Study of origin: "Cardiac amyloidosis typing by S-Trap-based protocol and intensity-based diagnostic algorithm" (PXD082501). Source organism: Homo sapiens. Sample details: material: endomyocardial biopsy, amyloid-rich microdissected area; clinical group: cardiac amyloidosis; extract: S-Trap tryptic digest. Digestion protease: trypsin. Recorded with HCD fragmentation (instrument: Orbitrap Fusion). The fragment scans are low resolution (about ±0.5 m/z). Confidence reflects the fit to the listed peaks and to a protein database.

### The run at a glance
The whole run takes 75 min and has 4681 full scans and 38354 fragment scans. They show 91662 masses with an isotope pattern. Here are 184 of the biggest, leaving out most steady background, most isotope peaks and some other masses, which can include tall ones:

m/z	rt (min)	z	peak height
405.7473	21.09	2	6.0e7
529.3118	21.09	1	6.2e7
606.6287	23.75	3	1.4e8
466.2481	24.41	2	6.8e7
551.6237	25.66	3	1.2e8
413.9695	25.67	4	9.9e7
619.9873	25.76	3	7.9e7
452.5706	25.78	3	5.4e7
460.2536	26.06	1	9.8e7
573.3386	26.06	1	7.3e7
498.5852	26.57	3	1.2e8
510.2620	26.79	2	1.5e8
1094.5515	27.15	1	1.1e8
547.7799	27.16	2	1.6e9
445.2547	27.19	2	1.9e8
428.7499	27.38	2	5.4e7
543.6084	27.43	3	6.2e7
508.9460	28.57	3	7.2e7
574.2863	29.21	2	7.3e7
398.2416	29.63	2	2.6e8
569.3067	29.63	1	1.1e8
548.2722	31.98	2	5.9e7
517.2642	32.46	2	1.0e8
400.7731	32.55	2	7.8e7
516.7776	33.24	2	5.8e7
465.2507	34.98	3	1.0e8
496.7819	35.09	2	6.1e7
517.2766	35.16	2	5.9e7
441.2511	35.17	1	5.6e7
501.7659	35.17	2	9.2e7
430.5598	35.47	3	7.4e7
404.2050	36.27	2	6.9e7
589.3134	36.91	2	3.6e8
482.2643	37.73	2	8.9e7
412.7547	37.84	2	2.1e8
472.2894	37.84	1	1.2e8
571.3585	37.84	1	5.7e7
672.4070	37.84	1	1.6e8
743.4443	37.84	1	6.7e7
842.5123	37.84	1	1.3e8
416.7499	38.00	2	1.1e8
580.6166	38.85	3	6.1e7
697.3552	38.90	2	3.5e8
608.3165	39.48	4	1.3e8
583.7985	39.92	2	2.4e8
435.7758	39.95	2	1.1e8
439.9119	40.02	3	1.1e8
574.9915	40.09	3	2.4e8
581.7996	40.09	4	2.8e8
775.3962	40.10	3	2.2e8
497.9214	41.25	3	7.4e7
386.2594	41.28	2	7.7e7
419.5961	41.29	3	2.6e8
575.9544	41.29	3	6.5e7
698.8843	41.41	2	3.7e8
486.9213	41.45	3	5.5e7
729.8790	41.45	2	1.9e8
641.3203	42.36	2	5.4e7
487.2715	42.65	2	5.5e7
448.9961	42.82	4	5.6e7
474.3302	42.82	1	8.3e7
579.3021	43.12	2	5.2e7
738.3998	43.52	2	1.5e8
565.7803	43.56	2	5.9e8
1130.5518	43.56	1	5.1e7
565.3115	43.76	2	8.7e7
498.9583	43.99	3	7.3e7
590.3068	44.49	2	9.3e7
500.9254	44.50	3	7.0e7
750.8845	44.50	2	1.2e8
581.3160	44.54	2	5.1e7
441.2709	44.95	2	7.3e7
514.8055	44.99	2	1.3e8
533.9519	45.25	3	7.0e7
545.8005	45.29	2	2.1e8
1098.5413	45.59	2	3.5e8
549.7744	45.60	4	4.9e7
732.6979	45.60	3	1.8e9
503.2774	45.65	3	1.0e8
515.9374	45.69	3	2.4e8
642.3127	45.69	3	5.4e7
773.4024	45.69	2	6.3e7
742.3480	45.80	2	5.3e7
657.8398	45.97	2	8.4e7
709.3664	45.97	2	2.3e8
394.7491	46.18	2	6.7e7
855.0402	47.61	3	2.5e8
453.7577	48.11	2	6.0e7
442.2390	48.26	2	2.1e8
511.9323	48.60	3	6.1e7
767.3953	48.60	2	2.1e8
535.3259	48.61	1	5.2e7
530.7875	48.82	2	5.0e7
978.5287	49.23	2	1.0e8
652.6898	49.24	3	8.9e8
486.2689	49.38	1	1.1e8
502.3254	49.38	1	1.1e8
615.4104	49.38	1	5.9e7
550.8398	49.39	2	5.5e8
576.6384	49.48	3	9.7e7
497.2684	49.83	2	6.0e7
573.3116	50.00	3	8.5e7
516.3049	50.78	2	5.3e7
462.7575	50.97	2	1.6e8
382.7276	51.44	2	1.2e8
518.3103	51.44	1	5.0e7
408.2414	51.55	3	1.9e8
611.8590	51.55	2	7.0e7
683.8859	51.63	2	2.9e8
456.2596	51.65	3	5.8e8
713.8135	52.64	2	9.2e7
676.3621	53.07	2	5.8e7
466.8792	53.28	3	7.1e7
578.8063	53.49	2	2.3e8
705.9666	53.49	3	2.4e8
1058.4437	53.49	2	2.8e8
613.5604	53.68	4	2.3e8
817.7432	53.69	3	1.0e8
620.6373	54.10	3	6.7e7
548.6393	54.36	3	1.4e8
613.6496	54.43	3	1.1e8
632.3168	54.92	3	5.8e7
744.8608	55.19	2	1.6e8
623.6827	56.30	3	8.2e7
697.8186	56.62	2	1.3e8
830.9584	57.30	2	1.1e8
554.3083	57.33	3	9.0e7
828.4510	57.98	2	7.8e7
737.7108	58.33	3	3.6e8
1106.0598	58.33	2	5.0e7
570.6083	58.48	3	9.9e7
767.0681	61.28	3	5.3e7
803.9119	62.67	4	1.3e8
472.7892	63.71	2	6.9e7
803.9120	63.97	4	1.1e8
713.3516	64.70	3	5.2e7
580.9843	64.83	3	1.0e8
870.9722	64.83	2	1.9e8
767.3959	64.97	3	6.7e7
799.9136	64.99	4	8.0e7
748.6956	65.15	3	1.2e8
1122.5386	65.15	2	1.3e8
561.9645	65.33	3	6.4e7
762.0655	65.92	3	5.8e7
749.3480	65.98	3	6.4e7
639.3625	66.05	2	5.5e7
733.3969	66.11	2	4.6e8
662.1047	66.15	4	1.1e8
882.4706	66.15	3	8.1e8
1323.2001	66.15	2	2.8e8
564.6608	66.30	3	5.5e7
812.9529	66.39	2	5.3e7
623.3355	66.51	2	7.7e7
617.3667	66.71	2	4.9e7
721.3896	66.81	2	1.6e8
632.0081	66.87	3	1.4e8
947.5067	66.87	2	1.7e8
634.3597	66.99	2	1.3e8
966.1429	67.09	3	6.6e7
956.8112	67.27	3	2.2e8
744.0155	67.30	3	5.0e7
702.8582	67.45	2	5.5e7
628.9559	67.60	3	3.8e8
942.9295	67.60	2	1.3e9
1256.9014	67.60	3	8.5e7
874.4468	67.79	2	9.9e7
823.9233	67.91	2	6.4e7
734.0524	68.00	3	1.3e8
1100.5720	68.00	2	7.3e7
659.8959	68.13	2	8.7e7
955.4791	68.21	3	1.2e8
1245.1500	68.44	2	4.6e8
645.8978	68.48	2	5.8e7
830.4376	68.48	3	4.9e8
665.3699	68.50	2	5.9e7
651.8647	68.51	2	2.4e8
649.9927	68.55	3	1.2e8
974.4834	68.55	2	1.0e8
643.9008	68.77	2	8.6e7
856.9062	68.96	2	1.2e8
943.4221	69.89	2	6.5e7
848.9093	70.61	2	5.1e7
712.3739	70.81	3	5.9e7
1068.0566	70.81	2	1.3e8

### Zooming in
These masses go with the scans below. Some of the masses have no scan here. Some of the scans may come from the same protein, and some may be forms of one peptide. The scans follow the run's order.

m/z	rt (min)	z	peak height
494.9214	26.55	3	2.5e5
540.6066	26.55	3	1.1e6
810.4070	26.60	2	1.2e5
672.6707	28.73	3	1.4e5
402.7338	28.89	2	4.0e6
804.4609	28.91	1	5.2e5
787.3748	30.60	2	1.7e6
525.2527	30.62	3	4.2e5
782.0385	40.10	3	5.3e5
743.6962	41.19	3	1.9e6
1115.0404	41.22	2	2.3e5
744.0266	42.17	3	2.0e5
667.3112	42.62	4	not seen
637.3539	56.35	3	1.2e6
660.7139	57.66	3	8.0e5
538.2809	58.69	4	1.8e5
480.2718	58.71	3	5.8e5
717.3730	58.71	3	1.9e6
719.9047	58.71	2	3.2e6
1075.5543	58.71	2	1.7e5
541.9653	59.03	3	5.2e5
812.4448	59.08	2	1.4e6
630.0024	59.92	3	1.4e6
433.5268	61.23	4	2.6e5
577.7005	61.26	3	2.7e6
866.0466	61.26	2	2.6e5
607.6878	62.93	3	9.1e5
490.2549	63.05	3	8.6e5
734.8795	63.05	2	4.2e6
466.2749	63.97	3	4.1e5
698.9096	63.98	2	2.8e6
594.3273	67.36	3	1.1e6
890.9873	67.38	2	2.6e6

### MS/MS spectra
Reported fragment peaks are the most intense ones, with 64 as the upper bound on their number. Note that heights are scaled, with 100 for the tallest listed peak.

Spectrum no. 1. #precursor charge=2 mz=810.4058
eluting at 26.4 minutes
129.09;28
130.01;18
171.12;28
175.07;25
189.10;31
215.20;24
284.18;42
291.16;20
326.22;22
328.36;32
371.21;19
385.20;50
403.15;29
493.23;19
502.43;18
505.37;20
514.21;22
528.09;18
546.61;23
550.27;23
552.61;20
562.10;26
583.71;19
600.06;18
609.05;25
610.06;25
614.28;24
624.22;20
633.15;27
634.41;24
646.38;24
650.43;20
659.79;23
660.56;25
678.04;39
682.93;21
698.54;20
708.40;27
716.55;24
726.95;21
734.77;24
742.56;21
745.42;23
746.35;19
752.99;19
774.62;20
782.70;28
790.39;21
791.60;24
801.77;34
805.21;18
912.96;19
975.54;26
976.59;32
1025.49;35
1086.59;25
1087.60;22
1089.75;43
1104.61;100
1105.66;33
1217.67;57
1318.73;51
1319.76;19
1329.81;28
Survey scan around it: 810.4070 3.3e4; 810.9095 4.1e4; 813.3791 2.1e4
Suggested sequence: TSLTIENANRNDSGK (99%)
Protein: Titin (TTN, Q8WZ42)
Peak labels: [(129.09, "y1-H2O"), (171.12, "b2-H2O"), (189.10, "b2"), (284.18, "b3-H2O"), (291.16, "y3"), (385.20, "b4-H2O"), (403.15, "b4"), (716.55, "y13++"), (790.39, "y7"), (801.77, "p-H2O++"), (975.54, "y9"), (1086.59, "y10-H2O"), (1104.61, "y10"), (1105.66, "y10 isotope"), (1217.67, "y11"), (1318.73, "y12"), (1319.76, "y12 isotope"), (1329.81, "b12")]

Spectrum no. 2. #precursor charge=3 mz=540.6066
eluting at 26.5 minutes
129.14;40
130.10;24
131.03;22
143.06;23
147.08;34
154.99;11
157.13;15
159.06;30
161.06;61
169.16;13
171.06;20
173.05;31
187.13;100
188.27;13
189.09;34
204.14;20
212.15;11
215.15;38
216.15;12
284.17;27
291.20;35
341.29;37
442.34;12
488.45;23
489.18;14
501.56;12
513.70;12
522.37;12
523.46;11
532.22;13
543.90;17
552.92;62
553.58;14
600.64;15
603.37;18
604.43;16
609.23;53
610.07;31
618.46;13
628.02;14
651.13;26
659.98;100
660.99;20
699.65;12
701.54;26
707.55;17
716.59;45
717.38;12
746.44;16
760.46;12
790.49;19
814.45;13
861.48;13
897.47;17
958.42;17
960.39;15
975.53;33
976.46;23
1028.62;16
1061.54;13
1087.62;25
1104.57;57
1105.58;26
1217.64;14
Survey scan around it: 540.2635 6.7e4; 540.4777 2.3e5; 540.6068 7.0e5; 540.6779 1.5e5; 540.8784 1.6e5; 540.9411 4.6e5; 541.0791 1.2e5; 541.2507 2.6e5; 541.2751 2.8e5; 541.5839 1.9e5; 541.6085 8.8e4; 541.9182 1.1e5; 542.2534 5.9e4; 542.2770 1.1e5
The same neutral mass as scan 1, in a different charge state and at about the same time. The peaks in common include scan 1's b2, y3, y7, y9, y10, y11 and y13++.
Suggested sequence: TSLTIENANRNDSGK (99%)
Protein: Titin (TTN, Q8WZ42)
Peak labels: [(129.14, "y1-H2O"), (147.08, "y1"), (161.06, "a2"), (171.06, "b2-H2O"), (187.13, "y2-NH3"), (189.09, "b2"), (204.14, "y2"), (284.17, "b3-H2O"), (291.20, "y3"), (488.45, "y9++"), (543.90, "y10-H2O++"), (552.92, "y10++"), (609.23, "y11++"), (659.98, "y12++"), (707.55, "y13-H2O++"), (716.59, "y13++"), (790.49, "y7"), (861.48, "y8"), (958.42, "y9-NH3"), (975.53, "y9"), (976.46, "y9 isotope"), (1104.57, "y10"), (1105.58, "y10 isotope"), (1217.64, "y11")]

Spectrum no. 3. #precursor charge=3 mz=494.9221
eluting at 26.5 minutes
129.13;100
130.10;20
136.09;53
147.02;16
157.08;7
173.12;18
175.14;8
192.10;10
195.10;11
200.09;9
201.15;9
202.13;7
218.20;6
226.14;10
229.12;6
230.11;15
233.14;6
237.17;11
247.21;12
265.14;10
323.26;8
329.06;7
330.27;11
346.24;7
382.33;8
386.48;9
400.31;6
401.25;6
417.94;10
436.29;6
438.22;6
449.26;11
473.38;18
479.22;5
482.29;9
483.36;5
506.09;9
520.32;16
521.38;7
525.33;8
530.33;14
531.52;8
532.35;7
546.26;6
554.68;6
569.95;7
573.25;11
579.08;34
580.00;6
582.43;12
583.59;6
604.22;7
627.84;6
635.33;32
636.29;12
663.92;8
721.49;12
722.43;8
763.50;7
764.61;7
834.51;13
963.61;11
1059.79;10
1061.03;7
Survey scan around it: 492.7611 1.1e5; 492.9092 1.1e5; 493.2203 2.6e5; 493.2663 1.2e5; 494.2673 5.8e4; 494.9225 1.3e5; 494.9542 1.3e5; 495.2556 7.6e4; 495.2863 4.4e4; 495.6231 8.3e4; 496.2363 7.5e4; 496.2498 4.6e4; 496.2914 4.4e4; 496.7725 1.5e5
Suggested sequence: GVYTVEAKN(+0.98)ASGSAK (98%)
Protein: Titin (TTN, Q8WZ42)
Peak labels: [(129.13, "a2 or y1-H2O"), (136.09, "imm Y"), (147.02, "y1"), (157.08, "b2"), (200.09, "y2-H2O"), (218.20, "y2"), (382.33, "y8++"), (417.94, "y9++"), (449.26, "y5"), (473.38, "b9-H2O++ or y10-H2O++"), (482.29, "y10++ or b9++"), (520.32, "y6 or b5"), (582.43, "y12++"), (635.33, "y7"), (636.29, "y7 isotope"), (663.92, "y13++"), (763.50, "y8"), (834.51, "y9"), (963.61, "y10 or b9")]

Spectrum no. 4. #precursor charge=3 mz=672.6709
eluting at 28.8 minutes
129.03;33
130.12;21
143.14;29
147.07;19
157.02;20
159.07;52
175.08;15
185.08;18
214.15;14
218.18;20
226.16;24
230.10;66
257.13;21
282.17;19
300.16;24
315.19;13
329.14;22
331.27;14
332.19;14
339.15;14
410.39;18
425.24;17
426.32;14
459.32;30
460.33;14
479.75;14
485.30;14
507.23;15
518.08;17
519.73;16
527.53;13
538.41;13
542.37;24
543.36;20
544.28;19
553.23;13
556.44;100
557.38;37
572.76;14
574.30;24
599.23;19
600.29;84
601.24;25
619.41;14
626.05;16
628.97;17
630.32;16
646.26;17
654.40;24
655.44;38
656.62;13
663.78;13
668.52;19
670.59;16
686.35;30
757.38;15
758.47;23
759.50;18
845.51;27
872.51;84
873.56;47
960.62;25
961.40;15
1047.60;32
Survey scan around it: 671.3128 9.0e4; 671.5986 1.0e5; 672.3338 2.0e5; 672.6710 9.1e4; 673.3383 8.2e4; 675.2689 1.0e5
Suggested sequence: SVNK(+14.02)VGASDPSDSSDPQIAK (70%) or something else (30%)
Protein: Titin (TTN, Q8WZ42), if the peptide is right
Peak labels: [(147.07, "y1"), (159.07, "a2"), (218.18, "y2"), (331.27, "y3"), (459.32, "y4"), (485.30, "b10++"), (538.41, "y5-H2O"), (542.37, "b5"), (556.44, "y5"), (557.38, "y5 isotope"), (572.76, "y11++ or y17+++"), (654.40, "y6-NH3"), (670.59, "b7"), (757.38, "b8"), (758.47, "y7"), (845.51, "y8"), (872.51, "b9"), (873.56, "b9 isotope"), (960.62, "y9"), (1047.60, "y10")]

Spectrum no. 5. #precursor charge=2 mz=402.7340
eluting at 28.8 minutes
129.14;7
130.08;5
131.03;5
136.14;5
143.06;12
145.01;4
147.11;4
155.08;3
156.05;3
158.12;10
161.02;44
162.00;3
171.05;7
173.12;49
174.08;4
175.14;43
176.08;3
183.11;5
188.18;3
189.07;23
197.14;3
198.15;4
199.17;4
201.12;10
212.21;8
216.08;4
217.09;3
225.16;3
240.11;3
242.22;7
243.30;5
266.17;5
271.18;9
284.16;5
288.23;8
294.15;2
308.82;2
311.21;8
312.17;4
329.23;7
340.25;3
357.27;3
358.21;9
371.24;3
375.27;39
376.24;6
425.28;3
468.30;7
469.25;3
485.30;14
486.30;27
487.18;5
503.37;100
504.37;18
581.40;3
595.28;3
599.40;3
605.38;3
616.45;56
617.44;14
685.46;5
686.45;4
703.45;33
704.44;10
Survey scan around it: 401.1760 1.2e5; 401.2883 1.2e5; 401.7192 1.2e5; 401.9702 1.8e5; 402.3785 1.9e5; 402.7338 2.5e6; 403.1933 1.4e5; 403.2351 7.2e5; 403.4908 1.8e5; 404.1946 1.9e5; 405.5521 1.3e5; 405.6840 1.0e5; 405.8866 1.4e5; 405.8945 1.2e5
Suggested sequence: TSIQSLR (99%)
Protein: Titin (TTN, Q8WZ42) (or a close relative)
Peak labels: [(158.12, "y1-NH3"), (161.02, "a2"), (171.05, "b2-H2O"), (175.14, "y1"), (189.07, "b2"), (271.18, "y2-NH3"), (284.16, "b3-H2O"), (288.23, "y2"), (357.27, "y3-H2O"), (358.21, "y3-NH3"), (375.27, "y3"), (376.24, "y3 isotope"), (485.30, "y4-H2O"), (486.30, "y4-NH3"), (487.18, "y4-NH3 isotope"), (503.37, "y4"), (504.37, "y4 isotope"), (599.40, "y5-NH3"), (616.45, "y5"), (617.44, "y5 isotope"), (685.46, "y6-H2O"), (703.45, "y6"), (704.44, "y6 isotope")]

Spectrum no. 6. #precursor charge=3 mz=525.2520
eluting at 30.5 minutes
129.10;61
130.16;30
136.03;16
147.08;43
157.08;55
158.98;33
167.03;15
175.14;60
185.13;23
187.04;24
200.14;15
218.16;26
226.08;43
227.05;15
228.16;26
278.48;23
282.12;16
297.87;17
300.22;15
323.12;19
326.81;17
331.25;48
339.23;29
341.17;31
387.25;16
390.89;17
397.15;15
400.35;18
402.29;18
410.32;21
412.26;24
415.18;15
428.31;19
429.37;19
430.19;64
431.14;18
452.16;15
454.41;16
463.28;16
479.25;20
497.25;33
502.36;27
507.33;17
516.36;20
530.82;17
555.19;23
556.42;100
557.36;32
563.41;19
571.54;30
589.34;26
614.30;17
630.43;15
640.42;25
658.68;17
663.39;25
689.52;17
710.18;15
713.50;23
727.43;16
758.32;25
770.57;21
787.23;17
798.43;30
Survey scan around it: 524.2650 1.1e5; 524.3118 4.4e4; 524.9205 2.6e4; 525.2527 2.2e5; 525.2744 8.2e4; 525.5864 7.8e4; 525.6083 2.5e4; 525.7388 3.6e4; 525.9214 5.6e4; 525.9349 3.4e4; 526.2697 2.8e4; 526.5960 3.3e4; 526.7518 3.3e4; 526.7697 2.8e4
Suggested sequence: VGASDPSDSSDPQIAK (99%)
Protein: Titin (TTN, Q8WZ42)
Peak labels: [(129.10, "a2 or y1-H2O"), (147.08, "y1"), (157.08, "b2"), (200.14, "a3 or y2-H2O"), (218.16, "y2"), (228.16, "b3"), (331.25, "y3"), (430.19, "b5"), (431.14, "b5 isotope"), (452.16, "b10++"), (556.42, "y5"), (557.36, "y5 isotope"), (614.30, "b7"), (630.43, "y12++"), (758.32, "y7")]

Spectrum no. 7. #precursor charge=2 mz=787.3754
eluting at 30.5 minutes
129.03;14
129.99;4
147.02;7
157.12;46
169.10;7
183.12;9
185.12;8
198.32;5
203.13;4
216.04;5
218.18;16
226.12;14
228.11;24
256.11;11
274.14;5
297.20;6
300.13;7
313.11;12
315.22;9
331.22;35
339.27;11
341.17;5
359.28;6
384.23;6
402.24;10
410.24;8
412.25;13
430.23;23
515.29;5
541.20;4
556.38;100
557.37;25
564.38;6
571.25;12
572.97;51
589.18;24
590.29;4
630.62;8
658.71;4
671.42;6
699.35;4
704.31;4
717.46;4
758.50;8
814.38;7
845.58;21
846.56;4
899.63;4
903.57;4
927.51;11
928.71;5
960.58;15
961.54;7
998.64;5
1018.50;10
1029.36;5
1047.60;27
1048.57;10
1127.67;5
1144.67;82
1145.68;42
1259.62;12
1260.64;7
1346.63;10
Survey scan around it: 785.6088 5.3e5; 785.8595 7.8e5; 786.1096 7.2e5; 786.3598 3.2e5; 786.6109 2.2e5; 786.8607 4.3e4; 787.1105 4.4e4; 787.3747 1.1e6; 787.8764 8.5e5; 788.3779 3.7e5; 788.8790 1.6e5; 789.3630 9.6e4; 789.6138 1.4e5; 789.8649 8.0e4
The same neutral mass as scan 6, at another charge and at about the same time. Shared peaks include that scan's b3, b5, y1, y2, y3, y5, y7 and y12++.
Suggested sequence: VGASDPSDSSDPQIAK (99%)
Protein: Titin (TTN, Q8WZ42)
Peak labels: [(129.03, "a2 or y1-H2O"), (147.02, "y1"), (157.12, "b2"), (218.18, "y2"), (228.11, "b3"), (297.20, "b4-H2O"), (315.22, "b4"), (331.22, "y3"), (402.24, "a5"), (412.25, "b5-H2O"), (430.23, "b5"), (556.38, "y5"), (557.37, "y5 isotope"), (572.97, "y11++"), (630.62, "y12++"), (671.42, "y6"), (758.50, "y7"), (845.58, "y8"), (846.56, "y8 isotope"), (903.57, "b10"), (960.58, "y9"), (961.54, "y9 isotope"), (1018.50, "b11"), (1047.60, "y10"), (1048.57, "y10 isotope"), (1127.67, "y11-NH3"), (1144.67, "y11"), (1145.68, "y11 isotope"), (1259.62, "y12"), (1260.64, "y12 isotope"), (1346.63, "y13")]

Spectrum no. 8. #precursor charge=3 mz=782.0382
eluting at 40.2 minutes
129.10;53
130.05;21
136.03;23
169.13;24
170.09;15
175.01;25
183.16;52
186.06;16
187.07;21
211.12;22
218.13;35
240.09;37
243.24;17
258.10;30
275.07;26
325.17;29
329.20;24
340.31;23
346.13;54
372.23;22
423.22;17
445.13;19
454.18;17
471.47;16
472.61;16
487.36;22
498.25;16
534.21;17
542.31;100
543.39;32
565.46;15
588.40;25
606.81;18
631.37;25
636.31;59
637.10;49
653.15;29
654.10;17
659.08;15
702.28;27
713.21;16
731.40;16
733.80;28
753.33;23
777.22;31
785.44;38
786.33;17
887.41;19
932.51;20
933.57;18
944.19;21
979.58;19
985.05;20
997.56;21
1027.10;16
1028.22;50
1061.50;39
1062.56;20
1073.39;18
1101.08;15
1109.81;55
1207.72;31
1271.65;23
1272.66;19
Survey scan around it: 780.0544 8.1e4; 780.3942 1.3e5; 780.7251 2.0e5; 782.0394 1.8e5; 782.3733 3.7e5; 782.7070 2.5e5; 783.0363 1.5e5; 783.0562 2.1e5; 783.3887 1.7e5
Suggested sequence: VSAVNC(+57.02)AGQGEPIEM(+15.99)NEPVQAK (99%)
Protein: Titin (TTN, Q8WZ42)
Peak labels: [(129.10, "y1-H2O"), (169.13, "b2-H2O"), (187.07, "b2"), (218.13, "y2"), (240.09, "b3-H2O"), (258.10, "b3"), (329.20, "y3-NH3 or a4"), (346.13, "y3"), (445.13, "y4"), (454.18, "b5-NH3"), (542.31, "y5"), (543.39, "y5 isotope"), (631.37, "b6"), (636.31, "y11++"), (702.28, "b7"), (785.44, "y7"), (786.33, "y7 isotope"), (887.41, "b9"), (932.51, "y8"), (1061.50, "y9"), (1062.56, "y9 isotope"), (1073.39, "b11"), (1271.65, "y11"), (1272.66, "y11 isotope")]

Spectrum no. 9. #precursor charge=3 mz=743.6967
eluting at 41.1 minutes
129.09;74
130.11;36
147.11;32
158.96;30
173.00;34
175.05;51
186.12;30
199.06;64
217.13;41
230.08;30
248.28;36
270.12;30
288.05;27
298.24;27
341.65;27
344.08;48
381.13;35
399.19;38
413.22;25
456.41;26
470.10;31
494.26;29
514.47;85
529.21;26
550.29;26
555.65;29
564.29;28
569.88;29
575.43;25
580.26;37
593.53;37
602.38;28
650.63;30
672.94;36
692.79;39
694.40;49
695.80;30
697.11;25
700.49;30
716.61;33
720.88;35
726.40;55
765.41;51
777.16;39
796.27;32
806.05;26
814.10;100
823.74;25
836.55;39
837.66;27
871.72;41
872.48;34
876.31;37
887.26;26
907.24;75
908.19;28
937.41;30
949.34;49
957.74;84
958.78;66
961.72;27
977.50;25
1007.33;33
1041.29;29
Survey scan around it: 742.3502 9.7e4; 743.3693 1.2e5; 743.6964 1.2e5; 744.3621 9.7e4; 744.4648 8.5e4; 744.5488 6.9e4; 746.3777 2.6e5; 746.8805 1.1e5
Suggested sequence: ESVTADAGRYEITAANSSGTTK (99%)
Protein: Titin (TTN, Q8WZ42)
Peak labels: [(147.11, "y1"), (217.13, "b2"), (248.28, "y2"), (298.24, "b3-H2O"), (399.19, "b4-H2O"), (580.26, "y6"), (694.40, "y7"), (765.41, "y8"), (814.10, "y16++"), (836.55, "y9"), (871.72, "y17++"), (907.24, "y18++"), (937.41, "y10"), (957.74, "y19++"), (1007.33, "y20++")]

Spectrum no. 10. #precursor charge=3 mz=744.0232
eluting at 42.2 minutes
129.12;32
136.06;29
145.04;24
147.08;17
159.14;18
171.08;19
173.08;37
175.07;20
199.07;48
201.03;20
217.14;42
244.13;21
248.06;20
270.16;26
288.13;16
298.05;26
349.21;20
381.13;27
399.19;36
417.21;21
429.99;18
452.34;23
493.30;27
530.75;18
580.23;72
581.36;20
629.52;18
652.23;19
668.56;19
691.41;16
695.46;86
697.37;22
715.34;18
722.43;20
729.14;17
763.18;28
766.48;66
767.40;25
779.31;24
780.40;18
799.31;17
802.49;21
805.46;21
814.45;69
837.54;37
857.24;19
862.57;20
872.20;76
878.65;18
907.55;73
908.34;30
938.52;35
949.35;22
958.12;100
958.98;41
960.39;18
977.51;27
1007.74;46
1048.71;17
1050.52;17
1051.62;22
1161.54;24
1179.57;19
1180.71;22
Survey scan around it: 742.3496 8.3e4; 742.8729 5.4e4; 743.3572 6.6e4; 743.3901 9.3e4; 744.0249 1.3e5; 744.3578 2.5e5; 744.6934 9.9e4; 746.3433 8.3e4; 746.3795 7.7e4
Relative to scan 9, the neutral mass is about 0.98 Da heavier. Recurring here: that scan's y1, y2, y6, y16++, y17++, y18++, y19++ and y20++.
Suggested sequence: ESVTADAGRYEITAAN(+0.98)SSGTTK (98%)
Protein: Titin (TTN, Q8WZ42)
Peak labels: [(129.12, "y1-H2O"), (136.06, "imm Y"), (147.08, "y1"), (199.07, "b2-H2O"), (217.14, "b2"), (248.06, "y2"), (288.13, "a3"), (349.21, "y3"), (399.19, "b4-H2O"), (417.21, "b4"), (493.30, "y5"), (580.23, "y6"), (581.36, "y6 isotope"), (695.46, "y7"), (697.37, "b13++"), (766.48, "y8"), (767.40, "y8 isotope"), (779.31, "y15++"), (814.45, "y16++"), (837.54, "y9"), (872.20, "y17++"), (907.55, "y18++"), (938.52, "y10"), (958.12, "y19++"), (1007.74, "y20++"), (1050.52, "b10"), (1051.62, "y11"), (1161.54, "b11-H2O"), (1179.57, "b11"), (1180.71, "y12")]

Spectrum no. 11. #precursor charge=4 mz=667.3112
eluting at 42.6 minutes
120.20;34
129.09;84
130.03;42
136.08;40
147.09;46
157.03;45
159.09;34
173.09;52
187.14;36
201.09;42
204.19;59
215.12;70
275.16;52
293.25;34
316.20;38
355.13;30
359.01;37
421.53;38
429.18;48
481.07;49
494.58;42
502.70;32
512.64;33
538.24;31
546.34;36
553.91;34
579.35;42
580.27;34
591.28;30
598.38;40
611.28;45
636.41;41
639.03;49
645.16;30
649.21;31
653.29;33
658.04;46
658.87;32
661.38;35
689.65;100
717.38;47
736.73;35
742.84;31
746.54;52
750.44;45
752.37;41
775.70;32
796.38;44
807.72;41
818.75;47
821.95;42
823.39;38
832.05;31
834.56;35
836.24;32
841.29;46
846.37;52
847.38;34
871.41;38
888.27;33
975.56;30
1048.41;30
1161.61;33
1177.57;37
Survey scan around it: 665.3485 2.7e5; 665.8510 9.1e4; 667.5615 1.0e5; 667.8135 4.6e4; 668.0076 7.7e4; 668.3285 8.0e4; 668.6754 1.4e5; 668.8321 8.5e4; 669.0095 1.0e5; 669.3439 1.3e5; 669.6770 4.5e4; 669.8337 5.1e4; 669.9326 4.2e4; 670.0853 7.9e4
Suggested sequence: ADIHTTDSFSTLTVENC(+57.02)NRNDAGK (99%)
Protein: Titin (TTN, Q8WZ42)
Peak labels: [(120.20, "imm F"), (129.09, "y1-H2O"), (147.09, "y1"), (159.09, "a2"), (187.14, "b2"), (204.19, "y2"), (275.16, "y3"), (538.24, "b5 or b10++"), (645.16, "b12++"), (689.65, "y12++"), (796.38, "y14++"), (841.29, "b8"), (1048.41, "y9"), (1177.57, "y10")]

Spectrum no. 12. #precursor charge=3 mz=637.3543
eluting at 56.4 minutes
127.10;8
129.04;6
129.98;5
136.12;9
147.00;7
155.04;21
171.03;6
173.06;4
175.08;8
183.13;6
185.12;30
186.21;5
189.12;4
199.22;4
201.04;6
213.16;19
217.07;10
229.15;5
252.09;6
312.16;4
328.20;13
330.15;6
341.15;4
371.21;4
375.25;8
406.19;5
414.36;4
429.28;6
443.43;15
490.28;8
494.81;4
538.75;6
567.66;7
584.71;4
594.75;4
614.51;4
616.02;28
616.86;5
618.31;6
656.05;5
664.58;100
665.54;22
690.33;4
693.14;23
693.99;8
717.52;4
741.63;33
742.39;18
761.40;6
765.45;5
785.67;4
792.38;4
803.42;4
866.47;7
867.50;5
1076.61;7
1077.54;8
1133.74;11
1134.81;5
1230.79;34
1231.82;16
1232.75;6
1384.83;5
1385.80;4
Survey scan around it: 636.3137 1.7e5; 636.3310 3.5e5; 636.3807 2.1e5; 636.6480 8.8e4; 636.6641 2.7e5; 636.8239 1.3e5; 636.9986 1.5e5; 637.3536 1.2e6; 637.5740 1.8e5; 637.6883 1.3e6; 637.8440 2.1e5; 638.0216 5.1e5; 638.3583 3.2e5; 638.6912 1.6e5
Suggested sequence: VLDTPGPPGPITFKDVTR (99%)
Protein: Titin (TTN, Q8WZ42)
Peak labels: [(175.08, "y1"), (185.12, "a2"), (213.16, "b2"), (328.20, "b3"), (375.25, "y3"), (429.28, "b4"), (443.43, "y12+++"), (490.28, "y4"), (538.75, "y9++"), (616.02, "y11++"), (618.31, "y5"), (664.58, "y12++"), (693.14, "y13++"), (741.63, "y14++"), (765.45, "y6"), (866.47, "y7"), (867.50, "y7 isotope"), (1076.61, "y9"), (1133.74, "y10"), (1134.81, "y10 isotope"), (1230.79, "y11"), (1231.82, "y11 isotope"), (1384.83, "y13"), (1385.80, "y13 isotope")]

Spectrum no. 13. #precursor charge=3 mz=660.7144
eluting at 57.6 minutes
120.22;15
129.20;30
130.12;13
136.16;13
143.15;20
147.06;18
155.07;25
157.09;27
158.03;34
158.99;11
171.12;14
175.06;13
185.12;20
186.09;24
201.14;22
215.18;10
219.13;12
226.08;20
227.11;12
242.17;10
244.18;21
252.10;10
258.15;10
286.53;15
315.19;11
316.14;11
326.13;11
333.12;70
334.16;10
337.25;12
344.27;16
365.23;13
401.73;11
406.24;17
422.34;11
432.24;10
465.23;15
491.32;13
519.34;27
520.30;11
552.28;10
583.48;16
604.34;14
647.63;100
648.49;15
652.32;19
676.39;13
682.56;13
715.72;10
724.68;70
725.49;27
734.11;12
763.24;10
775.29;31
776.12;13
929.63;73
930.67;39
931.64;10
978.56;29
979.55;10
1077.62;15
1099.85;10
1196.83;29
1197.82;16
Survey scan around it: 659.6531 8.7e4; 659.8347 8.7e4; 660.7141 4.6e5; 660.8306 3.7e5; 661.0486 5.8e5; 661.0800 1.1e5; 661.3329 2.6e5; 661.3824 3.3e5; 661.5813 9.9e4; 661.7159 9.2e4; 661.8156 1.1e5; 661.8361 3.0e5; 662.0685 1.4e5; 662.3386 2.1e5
Suggested sequence: NAFVTPGPPGIPEVTK(+14.02)ITK (80%) or something else (20%)
Protein: Titin (TTN, Q8WZ42), if the peptide is right
Peak labels: [(120.22, "imm F"), (129.20, "y1-H2O"), (147.06, "y1"), (158.03, "a2"), (186.09, "b2"), (315.19, "b3-H2O"), (333.12, "b3"), (344.27, "y3-NH3 or b7++"), (604.34, "y5"), (647.63, "y12++"), (676.39, "y13++"), (724.68, "y14++"), (775.29, "y15++"), (929.63, "y8"), (930.67, "y8 isotope"), (1099.85, "y10"), (1196.83, "y11"), (1197.82, "y11 isotope")]

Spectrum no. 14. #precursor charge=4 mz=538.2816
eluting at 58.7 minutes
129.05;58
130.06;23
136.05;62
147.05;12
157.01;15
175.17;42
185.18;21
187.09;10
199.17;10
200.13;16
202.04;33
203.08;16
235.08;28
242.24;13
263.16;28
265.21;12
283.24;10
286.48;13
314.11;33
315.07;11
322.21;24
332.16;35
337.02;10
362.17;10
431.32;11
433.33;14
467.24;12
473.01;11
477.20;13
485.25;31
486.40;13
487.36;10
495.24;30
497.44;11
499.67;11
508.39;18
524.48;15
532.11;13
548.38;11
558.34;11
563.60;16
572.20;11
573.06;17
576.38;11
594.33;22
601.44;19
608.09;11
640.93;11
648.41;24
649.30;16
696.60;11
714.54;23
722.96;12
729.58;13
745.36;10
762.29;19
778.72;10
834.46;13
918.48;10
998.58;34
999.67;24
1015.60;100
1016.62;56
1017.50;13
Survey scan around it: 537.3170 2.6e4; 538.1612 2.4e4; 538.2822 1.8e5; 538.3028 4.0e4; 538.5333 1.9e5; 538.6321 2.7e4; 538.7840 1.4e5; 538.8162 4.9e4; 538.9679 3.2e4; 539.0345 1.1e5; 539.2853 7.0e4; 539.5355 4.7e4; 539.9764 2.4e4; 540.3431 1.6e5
Suggested sequence: TTEYVVSNLKPGVNYYFR (99%)
Protein: Titin (TTN, Q8WZ42)
Peak labels: [(136.05, "imm Y"), (175.17, "y1"), (314.11, "b3-H2O"), (322.21, "y2"), (332.16, "b3"), (431.32, "y6++"), (467.24, "y3-H2O or a4"), (477.20, "b4-H2O"), (485.25, "y3"), (486.40, "y3 isotope"), (495.24, "b4"), (508.39, "y8++"), (594.33, "b5"), (648.41, "y4"), (729.58, "y12++"), (745.36, "y5-NH3"), (762.29, "y5"), (918.48, "y7"), (1015.60, "y8"), (1016.62, "y8 isotope")]

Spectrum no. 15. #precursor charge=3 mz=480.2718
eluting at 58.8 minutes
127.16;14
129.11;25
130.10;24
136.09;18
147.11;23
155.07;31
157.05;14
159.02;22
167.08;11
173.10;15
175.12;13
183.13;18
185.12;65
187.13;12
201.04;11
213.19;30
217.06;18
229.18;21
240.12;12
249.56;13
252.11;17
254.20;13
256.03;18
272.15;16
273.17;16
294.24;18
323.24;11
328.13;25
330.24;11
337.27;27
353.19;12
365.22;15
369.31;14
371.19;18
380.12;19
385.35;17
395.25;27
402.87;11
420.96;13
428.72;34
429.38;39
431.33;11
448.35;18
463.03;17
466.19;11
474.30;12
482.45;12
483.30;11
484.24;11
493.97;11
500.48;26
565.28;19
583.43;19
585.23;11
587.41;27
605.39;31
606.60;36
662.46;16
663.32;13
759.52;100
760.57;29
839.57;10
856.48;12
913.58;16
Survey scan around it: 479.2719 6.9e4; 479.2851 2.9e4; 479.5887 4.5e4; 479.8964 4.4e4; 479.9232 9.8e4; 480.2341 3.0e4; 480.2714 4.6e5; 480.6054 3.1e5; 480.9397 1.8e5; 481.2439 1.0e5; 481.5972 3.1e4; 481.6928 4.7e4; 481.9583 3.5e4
Compared with scan 12, the neutral mass is about 471.25 Da lighter. Recurring here: scan 12's b2 and b3. Shifted by that mass: scan 12's y5 to 147.11 (y1 here), y6 to 294.24 (y2 here), y7 to 395.25 (y3 here), y9 to 605.39 (y5 here), y10 to 662.46 (y6 here).
Suggested sequence: VLDTPGPPGPITFK (99%)
Protein: Titin (TTN, Q8WZ42)
Peak labels: [(129.11, "y1-H2O"), (147.11, "y1"), (185.12, "a2"), (213.19, "b2"), (294.24, "y2"), (328.13, "b3"), (395.25, "y3"), (428.72, "y8++"), (466.19, "b10++"), (474.30, "p-H2O+++"), (565.28, "b6-H2O"), (583.43, "b6"), (587.41, "y5-H2O"), (605.39, "y5"), (662.46, "y6"), (759.52, "y7"), (760.57, "y7 isotope"), (856.48, "y8"), (913.58, "y9")]

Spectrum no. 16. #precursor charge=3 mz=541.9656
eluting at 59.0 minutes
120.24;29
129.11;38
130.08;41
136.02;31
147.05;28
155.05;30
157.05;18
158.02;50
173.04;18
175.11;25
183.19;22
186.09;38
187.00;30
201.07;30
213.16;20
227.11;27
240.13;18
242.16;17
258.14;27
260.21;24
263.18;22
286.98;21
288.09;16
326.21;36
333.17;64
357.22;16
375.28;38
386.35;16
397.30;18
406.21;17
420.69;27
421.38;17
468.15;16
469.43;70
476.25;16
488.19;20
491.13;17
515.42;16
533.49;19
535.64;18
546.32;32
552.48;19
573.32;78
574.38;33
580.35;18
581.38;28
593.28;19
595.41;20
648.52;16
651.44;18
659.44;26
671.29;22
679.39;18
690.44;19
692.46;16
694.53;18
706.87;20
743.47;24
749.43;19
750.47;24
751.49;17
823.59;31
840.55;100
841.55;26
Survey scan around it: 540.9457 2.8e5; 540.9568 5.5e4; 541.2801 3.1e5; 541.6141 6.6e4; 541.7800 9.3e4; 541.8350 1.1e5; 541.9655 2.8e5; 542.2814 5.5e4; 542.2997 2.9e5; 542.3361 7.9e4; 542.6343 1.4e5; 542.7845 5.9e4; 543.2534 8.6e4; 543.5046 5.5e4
Suggested sequence: NAFVTPGPPGIPEVTK (99%)
Protein: Titin (TTN, Q8WZ42)
Peak labels: [(129.11, "y1-H2O"), (130.08, "y1-NH3"), (147.05, "y1"), (158.02, "a2"), (186.09, "b2"), (333.17, "b3"), (420.69, "y8++"), (469.43, "y9++"), (476.25, "y4"), (546.32, "y11++"), (573.32, "y5"), (574.38, "y5 isotope"), (743.47, "y7"), (840.55, "y8"), (841.55, "y8 isotope")]

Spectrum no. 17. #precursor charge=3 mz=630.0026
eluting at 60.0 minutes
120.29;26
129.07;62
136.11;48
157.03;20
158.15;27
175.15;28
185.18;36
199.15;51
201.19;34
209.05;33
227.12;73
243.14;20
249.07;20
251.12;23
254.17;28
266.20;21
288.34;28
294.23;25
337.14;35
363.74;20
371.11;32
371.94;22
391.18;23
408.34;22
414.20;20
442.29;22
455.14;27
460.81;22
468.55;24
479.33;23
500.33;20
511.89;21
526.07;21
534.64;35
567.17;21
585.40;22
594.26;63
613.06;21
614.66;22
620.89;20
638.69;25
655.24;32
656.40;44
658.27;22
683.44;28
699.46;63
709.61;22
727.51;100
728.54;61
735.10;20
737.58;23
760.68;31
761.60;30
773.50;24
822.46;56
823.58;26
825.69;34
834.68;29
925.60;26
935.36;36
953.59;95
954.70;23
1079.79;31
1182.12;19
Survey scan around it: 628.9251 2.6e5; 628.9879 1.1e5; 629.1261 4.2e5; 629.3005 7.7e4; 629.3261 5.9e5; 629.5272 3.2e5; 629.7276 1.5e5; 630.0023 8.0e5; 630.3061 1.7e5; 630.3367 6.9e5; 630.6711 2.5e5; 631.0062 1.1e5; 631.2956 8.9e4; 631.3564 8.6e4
Suggested sequence: AVDRLTAPELDIDANFK (99%)
Protein: Titin (TTN, Q8WZ42)
Peak labels: [(120.29, "imm F"), (129.07, "y1-H2O"), (294.23, "y2"), (391.18, "y3-NH3"), (408.34, "y3"), (442.29, "b4"), (468.55, "y8++ or b9-H2O++"), (479.33, "y4"), (594.26, "y5"), (656.40, "b6"), (727.51, "b7"), (728.54, "b7 isotope"), (822.46, "y7"), (823.58, "y7 isotope"), (935.36, "y8"), (953.59, "b9"), (954.70, "b9 isotope")]

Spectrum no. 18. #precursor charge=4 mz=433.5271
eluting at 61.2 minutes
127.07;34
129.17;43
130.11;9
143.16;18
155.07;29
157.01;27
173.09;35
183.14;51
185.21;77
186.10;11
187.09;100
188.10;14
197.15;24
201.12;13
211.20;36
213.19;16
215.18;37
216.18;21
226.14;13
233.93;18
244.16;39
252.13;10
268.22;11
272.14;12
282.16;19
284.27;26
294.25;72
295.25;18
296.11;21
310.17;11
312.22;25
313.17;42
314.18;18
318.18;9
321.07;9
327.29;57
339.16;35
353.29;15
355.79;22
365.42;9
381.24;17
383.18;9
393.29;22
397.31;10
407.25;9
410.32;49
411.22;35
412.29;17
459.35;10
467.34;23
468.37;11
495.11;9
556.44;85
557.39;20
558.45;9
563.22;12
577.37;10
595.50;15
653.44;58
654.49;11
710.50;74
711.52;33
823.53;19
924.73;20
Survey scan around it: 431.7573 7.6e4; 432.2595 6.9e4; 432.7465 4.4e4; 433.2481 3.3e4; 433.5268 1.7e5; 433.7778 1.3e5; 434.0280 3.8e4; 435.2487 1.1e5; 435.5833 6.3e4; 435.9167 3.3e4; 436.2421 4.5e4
Suggested sequence: IAVPITVITLGPPSKPK (99%)
Protein: Titin (TTN, Q8WZ42)
Peak labels: [(129.17, "y1-H2O"), (185.21, "b2"), (244.16, "y2"), (284.27, "b3"), (327.29, "y6++"), (353.29, "a4"), (355.79, "y7++"), (381.24, "b4"), (459.35, "y4"), (556.44, "y5"), (557.39, "y5 isotope"), (595.50, "b6"), (653.44, "y6"), (654.49, "y6 isotope"), (710.50, "y7"), (711.52, "y7 isotope"), (823.53, "y8"), (924.73, "y9")]

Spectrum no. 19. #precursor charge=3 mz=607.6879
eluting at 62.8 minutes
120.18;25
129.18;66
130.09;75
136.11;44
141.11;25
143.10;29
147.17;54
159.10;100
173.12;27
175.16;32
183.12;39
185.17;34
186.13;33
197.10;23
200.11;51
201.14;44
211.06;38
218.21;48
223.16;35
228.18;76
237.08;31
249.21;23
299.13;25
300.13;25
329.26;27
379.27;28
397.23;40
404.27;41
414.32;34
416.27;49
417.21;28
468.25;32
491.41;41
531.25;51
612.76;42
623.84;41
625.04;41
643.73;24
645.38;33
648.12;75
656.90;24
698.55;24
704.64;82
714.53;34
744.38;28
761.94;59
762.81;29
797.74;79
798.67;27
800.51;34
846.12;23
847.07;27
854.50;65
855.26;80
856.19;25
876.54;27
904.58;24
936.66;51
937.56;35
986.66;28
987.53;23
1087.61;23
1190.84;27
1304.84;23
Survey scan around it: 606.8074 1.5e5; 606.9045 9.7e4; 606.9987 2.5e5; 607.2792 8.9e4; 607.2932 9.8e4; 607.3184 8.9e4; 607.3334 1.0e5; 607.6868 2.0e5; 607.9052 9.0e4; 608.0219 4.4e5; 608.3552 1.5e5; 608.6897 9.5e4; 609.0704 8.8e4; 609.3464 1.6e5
Suggested sequence: INADIAGRPLPVISWAK (99%)
Protein: Titin (TTN, Q8WZ42)
Peak labels: [(129.18, "y1-H2O"), (147.17, "y1"), (159.10, "imm W"), (200.11, "a2 or y2-H2O"), (218.21, "y2"), (228.18, "b2"), (299.13, "b3"), (397.23, "b4-NH3 or b8-H2O++"), (404.27, "y3"), (414.32, "b4"), (491.41, "y4"), (612.76, "y11++"), (648.12, "y12++"), (656.90, "b13-H2O++"), (704.64, "y13++"), (761.94, "y14++"), (797.74, "y15++"), (800.51, "y7"), (854.50, "y16++")]

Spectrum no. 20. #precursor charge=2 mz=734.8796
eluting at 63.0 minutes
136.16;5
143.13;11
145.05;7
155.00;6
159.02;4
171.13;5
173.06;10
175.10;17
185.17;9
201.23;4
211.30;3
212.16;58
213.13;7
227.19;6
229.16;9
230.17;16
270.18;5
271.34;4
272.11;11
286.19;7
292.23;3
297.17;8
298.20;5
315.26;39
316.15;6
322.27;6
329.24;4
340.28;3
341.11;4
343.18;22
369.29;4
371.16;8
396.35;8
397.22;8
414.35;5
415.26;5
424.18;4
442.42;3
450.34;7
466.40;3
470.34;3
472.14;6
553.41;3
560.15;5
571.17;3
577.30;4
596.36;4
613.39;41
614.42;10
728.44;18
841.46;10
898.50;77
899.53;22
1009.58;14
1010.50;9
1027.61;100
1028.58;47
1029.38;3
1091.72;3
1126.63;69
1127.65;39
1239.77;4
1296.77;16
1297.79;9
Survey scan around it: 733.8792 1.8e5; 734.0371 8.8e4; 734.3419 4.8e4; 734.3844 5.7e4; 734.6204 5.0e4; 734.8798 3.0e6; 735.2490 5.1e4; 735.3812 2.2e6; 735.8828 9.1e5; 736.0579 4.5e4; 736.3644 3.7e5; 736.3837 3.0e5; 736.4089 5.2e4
Suggested sequence: ATGLVEGLDYQFR (99%)
Protein: Titin (TTN, Q8WZ42)
Peak labels: [(136.16, "imm Y"), (145.05, "a2"), (155.00, "b2-H2O"), (173.06, "b2"), (175.10, "y1"), (212.16, "b3-H2O"), (230.17, "b3"), (315.26, "a4"), (322.27, "y2"), (343.18, "b4"), (414.35, "a5"), (424.18, "b5-H2O"), (442.42, "b5"), (450.34, "y3"), (553.41, "b6-H2O"), (596.36, "y4-NH3"), (613.39, "y4"), (614.42, "y4 isotope"), (728.44, "y5"), (841.46, "y6"), (898.50, "y7"), (899.53, "y7 isotope"), (1009.58, "y8-H2O"), (1027.61, "y8"), (1028.58, "y8 isotope"), (1126.63, "y9"), (1127.65, "y9 isotope"), (1239.77, "y10"), (1296.77, "y11"), (1297.79, "y11 isotope")]

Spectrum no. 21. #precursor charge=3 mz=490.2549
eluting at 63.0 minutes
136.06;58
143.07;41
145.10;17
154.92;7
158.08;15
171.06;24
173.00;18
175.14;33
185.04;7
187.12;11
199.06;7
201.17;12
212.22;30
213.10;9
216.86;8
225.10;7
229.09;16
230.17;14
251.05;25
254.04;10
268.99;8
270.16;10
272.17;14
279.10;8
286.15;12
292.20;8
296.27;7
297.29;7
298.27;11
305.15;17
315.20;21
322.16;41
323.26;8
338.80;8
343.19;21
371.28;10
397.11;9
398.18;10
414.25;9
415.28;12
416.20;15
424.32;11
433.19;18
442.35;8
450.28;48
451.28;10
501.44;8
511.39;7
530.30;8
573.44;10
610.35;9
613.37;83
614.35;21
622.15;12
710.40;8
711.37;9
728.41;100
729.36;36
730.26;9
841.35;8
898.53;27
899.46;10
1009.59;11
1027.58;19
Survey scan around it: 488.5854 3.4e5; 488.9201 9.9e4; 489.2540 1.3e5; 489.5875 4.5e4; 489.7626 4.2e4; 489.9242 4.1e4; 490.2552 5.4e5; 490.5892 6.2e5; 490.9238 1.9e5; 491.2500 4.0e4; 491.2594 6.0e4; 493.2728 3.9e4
Same neutral mass as scan 20, in a different charge state and at about the same time. The peaks in common include scan 20's y1, y2, y3, y4, y5, y6, y7 and y8.
Suggested sequence: ATGLVEGLDYQFR (99%)
Protein: Titin (TTN, Q8WZ42)
Peak labels: [(136.06, "imm Y"), (145.10, "a2"), (173.00, "b2"), (175.14, "y1"), (212.22, "b3-H2O"), (286.15, "b6++"), (305.15, "y2-NH3"), (322.16, "y2"), (343.19, "b4"), (371.28, "b8++"), (424.32, "b5-H2O"), (442.35, "b5"), (450.28, "y3"), (451.28, "y3 isotope"), (501.44, "b10-H2O++"), (610.35, "b7-H2O"), (613.37, "y4"), (614.35, "y4 isotope"), (710.40, "y5-H2O"), (711.37, "y5-NH3"), (728.41, "y5"), (729.36, "y5 isotope"), (841.35, "y6"), (898.53, "y7"), (899.46, "y7 isotope"), (1027.58, "y8")]

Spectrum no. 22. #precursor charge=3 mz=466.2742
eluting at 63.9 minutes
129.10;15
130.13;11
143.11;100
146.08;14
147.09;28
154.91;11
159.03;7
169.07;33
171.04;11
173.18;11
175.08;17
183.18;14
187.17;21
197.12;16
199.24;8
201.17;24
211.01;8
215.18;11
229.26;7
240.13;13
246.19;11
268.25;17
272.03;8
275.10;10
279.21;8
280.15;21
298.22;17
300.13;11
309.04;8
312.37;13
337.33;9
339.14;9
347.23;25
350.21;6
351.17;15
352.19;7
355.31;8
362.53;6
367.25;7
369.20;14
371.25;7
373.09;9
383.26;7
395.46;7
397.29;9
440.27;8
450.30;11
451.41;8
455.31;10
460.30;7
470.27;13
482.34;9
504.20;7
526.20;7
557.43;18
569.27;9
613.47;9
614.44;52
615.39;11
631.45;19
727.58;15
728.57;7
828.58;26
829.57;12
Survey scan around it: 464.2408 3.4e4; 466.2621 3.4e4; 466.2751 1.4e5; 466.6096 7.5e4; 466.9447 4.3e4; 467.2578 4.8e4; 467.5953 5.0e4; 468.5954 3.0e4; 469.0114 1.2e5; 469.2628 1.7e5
Suggested sequence: GLSDPVTIGPITVK (99%)
Protein: Titin (TTN, Q8WZ42)
Peak labels: [(129.10, "y1-H2O"), (143.11, "a2"), (147.09, "y1"), (229.26, "y2-NH3"), (246.19, "y2"), (279.21, "y5++"), (347.23, "y3"), (383.26, "b8-H2O++"), (470.27, "b5"), (557.43, "y5"), (569.27, "b6"), (614.44, "y6"), (615.39, "y6 isotope"), (727.58, "y7"), (728.57, "y7 isotope"), (828.58, "y8"), (829.57, "y8 isotope")]

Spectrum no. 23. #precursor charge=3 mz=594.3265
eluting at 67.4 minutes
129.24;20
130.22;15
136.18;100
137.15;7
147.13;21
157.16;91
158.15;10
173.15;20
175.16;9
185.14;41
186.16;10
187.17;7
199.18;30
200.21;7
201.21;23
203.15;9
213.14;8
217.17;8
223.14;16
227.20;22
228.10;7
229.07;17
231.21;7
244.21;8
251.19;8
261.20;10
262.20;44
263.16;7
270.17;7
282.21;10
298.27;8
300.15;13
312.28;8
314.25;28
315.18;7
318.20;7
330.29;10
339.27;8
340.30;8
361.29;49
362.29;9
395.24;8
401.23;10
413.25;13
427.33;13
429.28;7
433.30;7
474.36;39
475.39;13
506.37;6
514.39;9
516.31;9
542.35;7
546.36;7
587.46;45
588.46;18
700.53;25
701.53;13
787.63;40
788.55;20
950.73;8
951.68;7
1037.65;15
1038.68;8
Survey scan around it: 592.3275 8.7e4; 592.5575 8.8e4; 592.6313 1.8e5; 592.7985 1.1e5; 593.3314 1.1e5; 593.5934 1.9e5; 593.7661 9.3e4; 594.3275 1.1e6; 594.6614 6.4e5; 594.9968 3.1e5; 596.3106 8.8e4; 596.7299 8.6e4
Suggested sequence: AIIDTTESYSLLIVDK (99%)
Protein: Titin (TTN, Q8WZ42)
Peak labels: [(129.24, "y1-H2O"), (136.18, "imm Y"), (147.13, "y1"), (157.16, "a2"), (185.14, "b2"), (244.21, "y2-H2O"), (262.20, "y2"), (298.27, "b3"), (361.29, "y3"), (362.29, "y3 isotope"), (395.24, "b4-H2O"), (413.25, "b4"), (474.36, "y4"), (475.39, "y4 isotope"), (514.39, "b5"), (587.46, "y5"), (588.46, "y5 isotope"), (700.53, "y6"), (701.53, "y6 isotope"), (787.63, "y7"), (788.55, "y7 isotope"), (950.73, "y8"), (1037.65, "y9"), (1038.68, "y9 isotope")]

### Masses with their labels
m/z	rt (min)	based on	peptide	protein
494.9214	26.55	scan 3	GVYTVEAKN(+0.98)ASGSAK	TTN
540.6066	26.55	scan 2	TSLTIENANRNDSGK	TTN
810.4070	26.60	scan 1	TSLTIENANRNDSGK	TTN
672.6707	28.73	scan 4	SVNK(+14.02)VGASDPSDSSDPQIAK (uncertain)	TTN, if the peptide is right
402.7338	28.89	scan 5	TSIQSLR	TTN (or a close relative)
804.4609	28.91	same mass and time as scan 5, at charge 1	TSIQSLR	TTN (or a close relative)
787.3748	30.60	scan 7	VGASDPSDSSDPQIAK	TTN
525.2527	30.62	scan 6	VGASDPSDSSDPQIAK	TTN
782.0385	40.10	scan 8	VSAVNC(+57.02)AGQGEPIEM(+15.99)NEPVQAK	TTN
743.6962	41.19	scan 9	ESVTADAGRYEITAANSSGTTK	TTN
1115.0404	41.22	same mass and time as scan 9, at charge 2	ESVTADAGRYEITAANSSGTTK	TTN
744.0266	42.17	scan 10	ESVTADAGRYEITAAN(+0.98)SSGTTK	TTN
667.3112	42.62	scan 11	ADIHTTDSFSTLTVENC(+57.02)NRNDAGK	TTN
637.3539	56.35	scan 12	VLDTPGPPGPITFKDVTR	TTN
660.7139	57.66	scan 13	NAFVTPGPPGIPEVTK(+14.02)ITK (uncertain)	TTN, if the peptide is right
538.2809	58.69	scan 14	TTEYVVSNLKPGVNYYFR	TTN
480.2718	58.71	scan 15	VLDTPGPPGPITFK	TTN
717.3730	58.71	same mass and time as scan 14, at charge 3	TTEYVVSNLKPGVNYYFR	TTN
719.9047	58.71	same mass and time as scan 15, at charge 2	VLDTPGPPGPITFK	TTN
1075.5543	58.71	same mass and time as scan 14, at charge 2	TTEYVVSNLKPGVNYYFR	TTN
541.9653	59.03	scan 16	NAFVTPGPPGIPEVTK	TTN
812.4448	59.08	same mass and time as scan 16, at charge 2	NAFVTPGPPGIPEVTK	TTN
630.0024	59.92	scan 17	AVDRLTAPELDIDANFK	TTN
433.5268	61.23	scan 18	IAVPITVITLGPPSKPK	TTN
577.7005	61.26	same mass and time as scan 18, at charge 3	IAVPITVITLGPPSKPK	TTN
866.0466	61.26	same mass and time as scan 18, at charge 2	IAVPITVITLGPPSKPK	TTN
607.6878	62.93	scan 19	INADIAGRPLPVISWAK	TTN
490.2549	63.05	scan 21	ATGLVEGLDYQFR	TTN
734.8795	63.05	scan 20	ATGLVEGLDYQFR	TTN
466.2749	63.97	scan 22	GLSDPVTIGPITVK	TTN
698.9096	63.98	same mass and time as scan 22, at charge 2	GLSDPVTIGPITVK	TTN
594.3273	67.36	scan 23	AIIDTTESYSLLIVDK	TTN
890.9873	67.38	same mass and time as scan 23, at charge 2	AIIDTTESYSLLIVDK	TTN

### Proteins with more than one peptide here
- Scans 1, 2, 3, 5, 6, 7, 8, 9, 10, 11, 12, 14, 15, 16, 17, 18, 19, 20, 21, 22 and 23: 17 peptides of Titin (TTN, Q8WZ42). These scans cover residues 26736-26752, 27059-27065, 27090-27105, 27167-27181, 27465-27486, 27988-28003, 28151-28190, 28469-28482, 28572-28588, 28745-28757, 28954-28968, 29275-29291, 29329-29352, 29372-29389 and 30418-30433 of its 34350 residues. 1 of the peptides could also come from a close relative. Scans 4 and 13 may belong here too.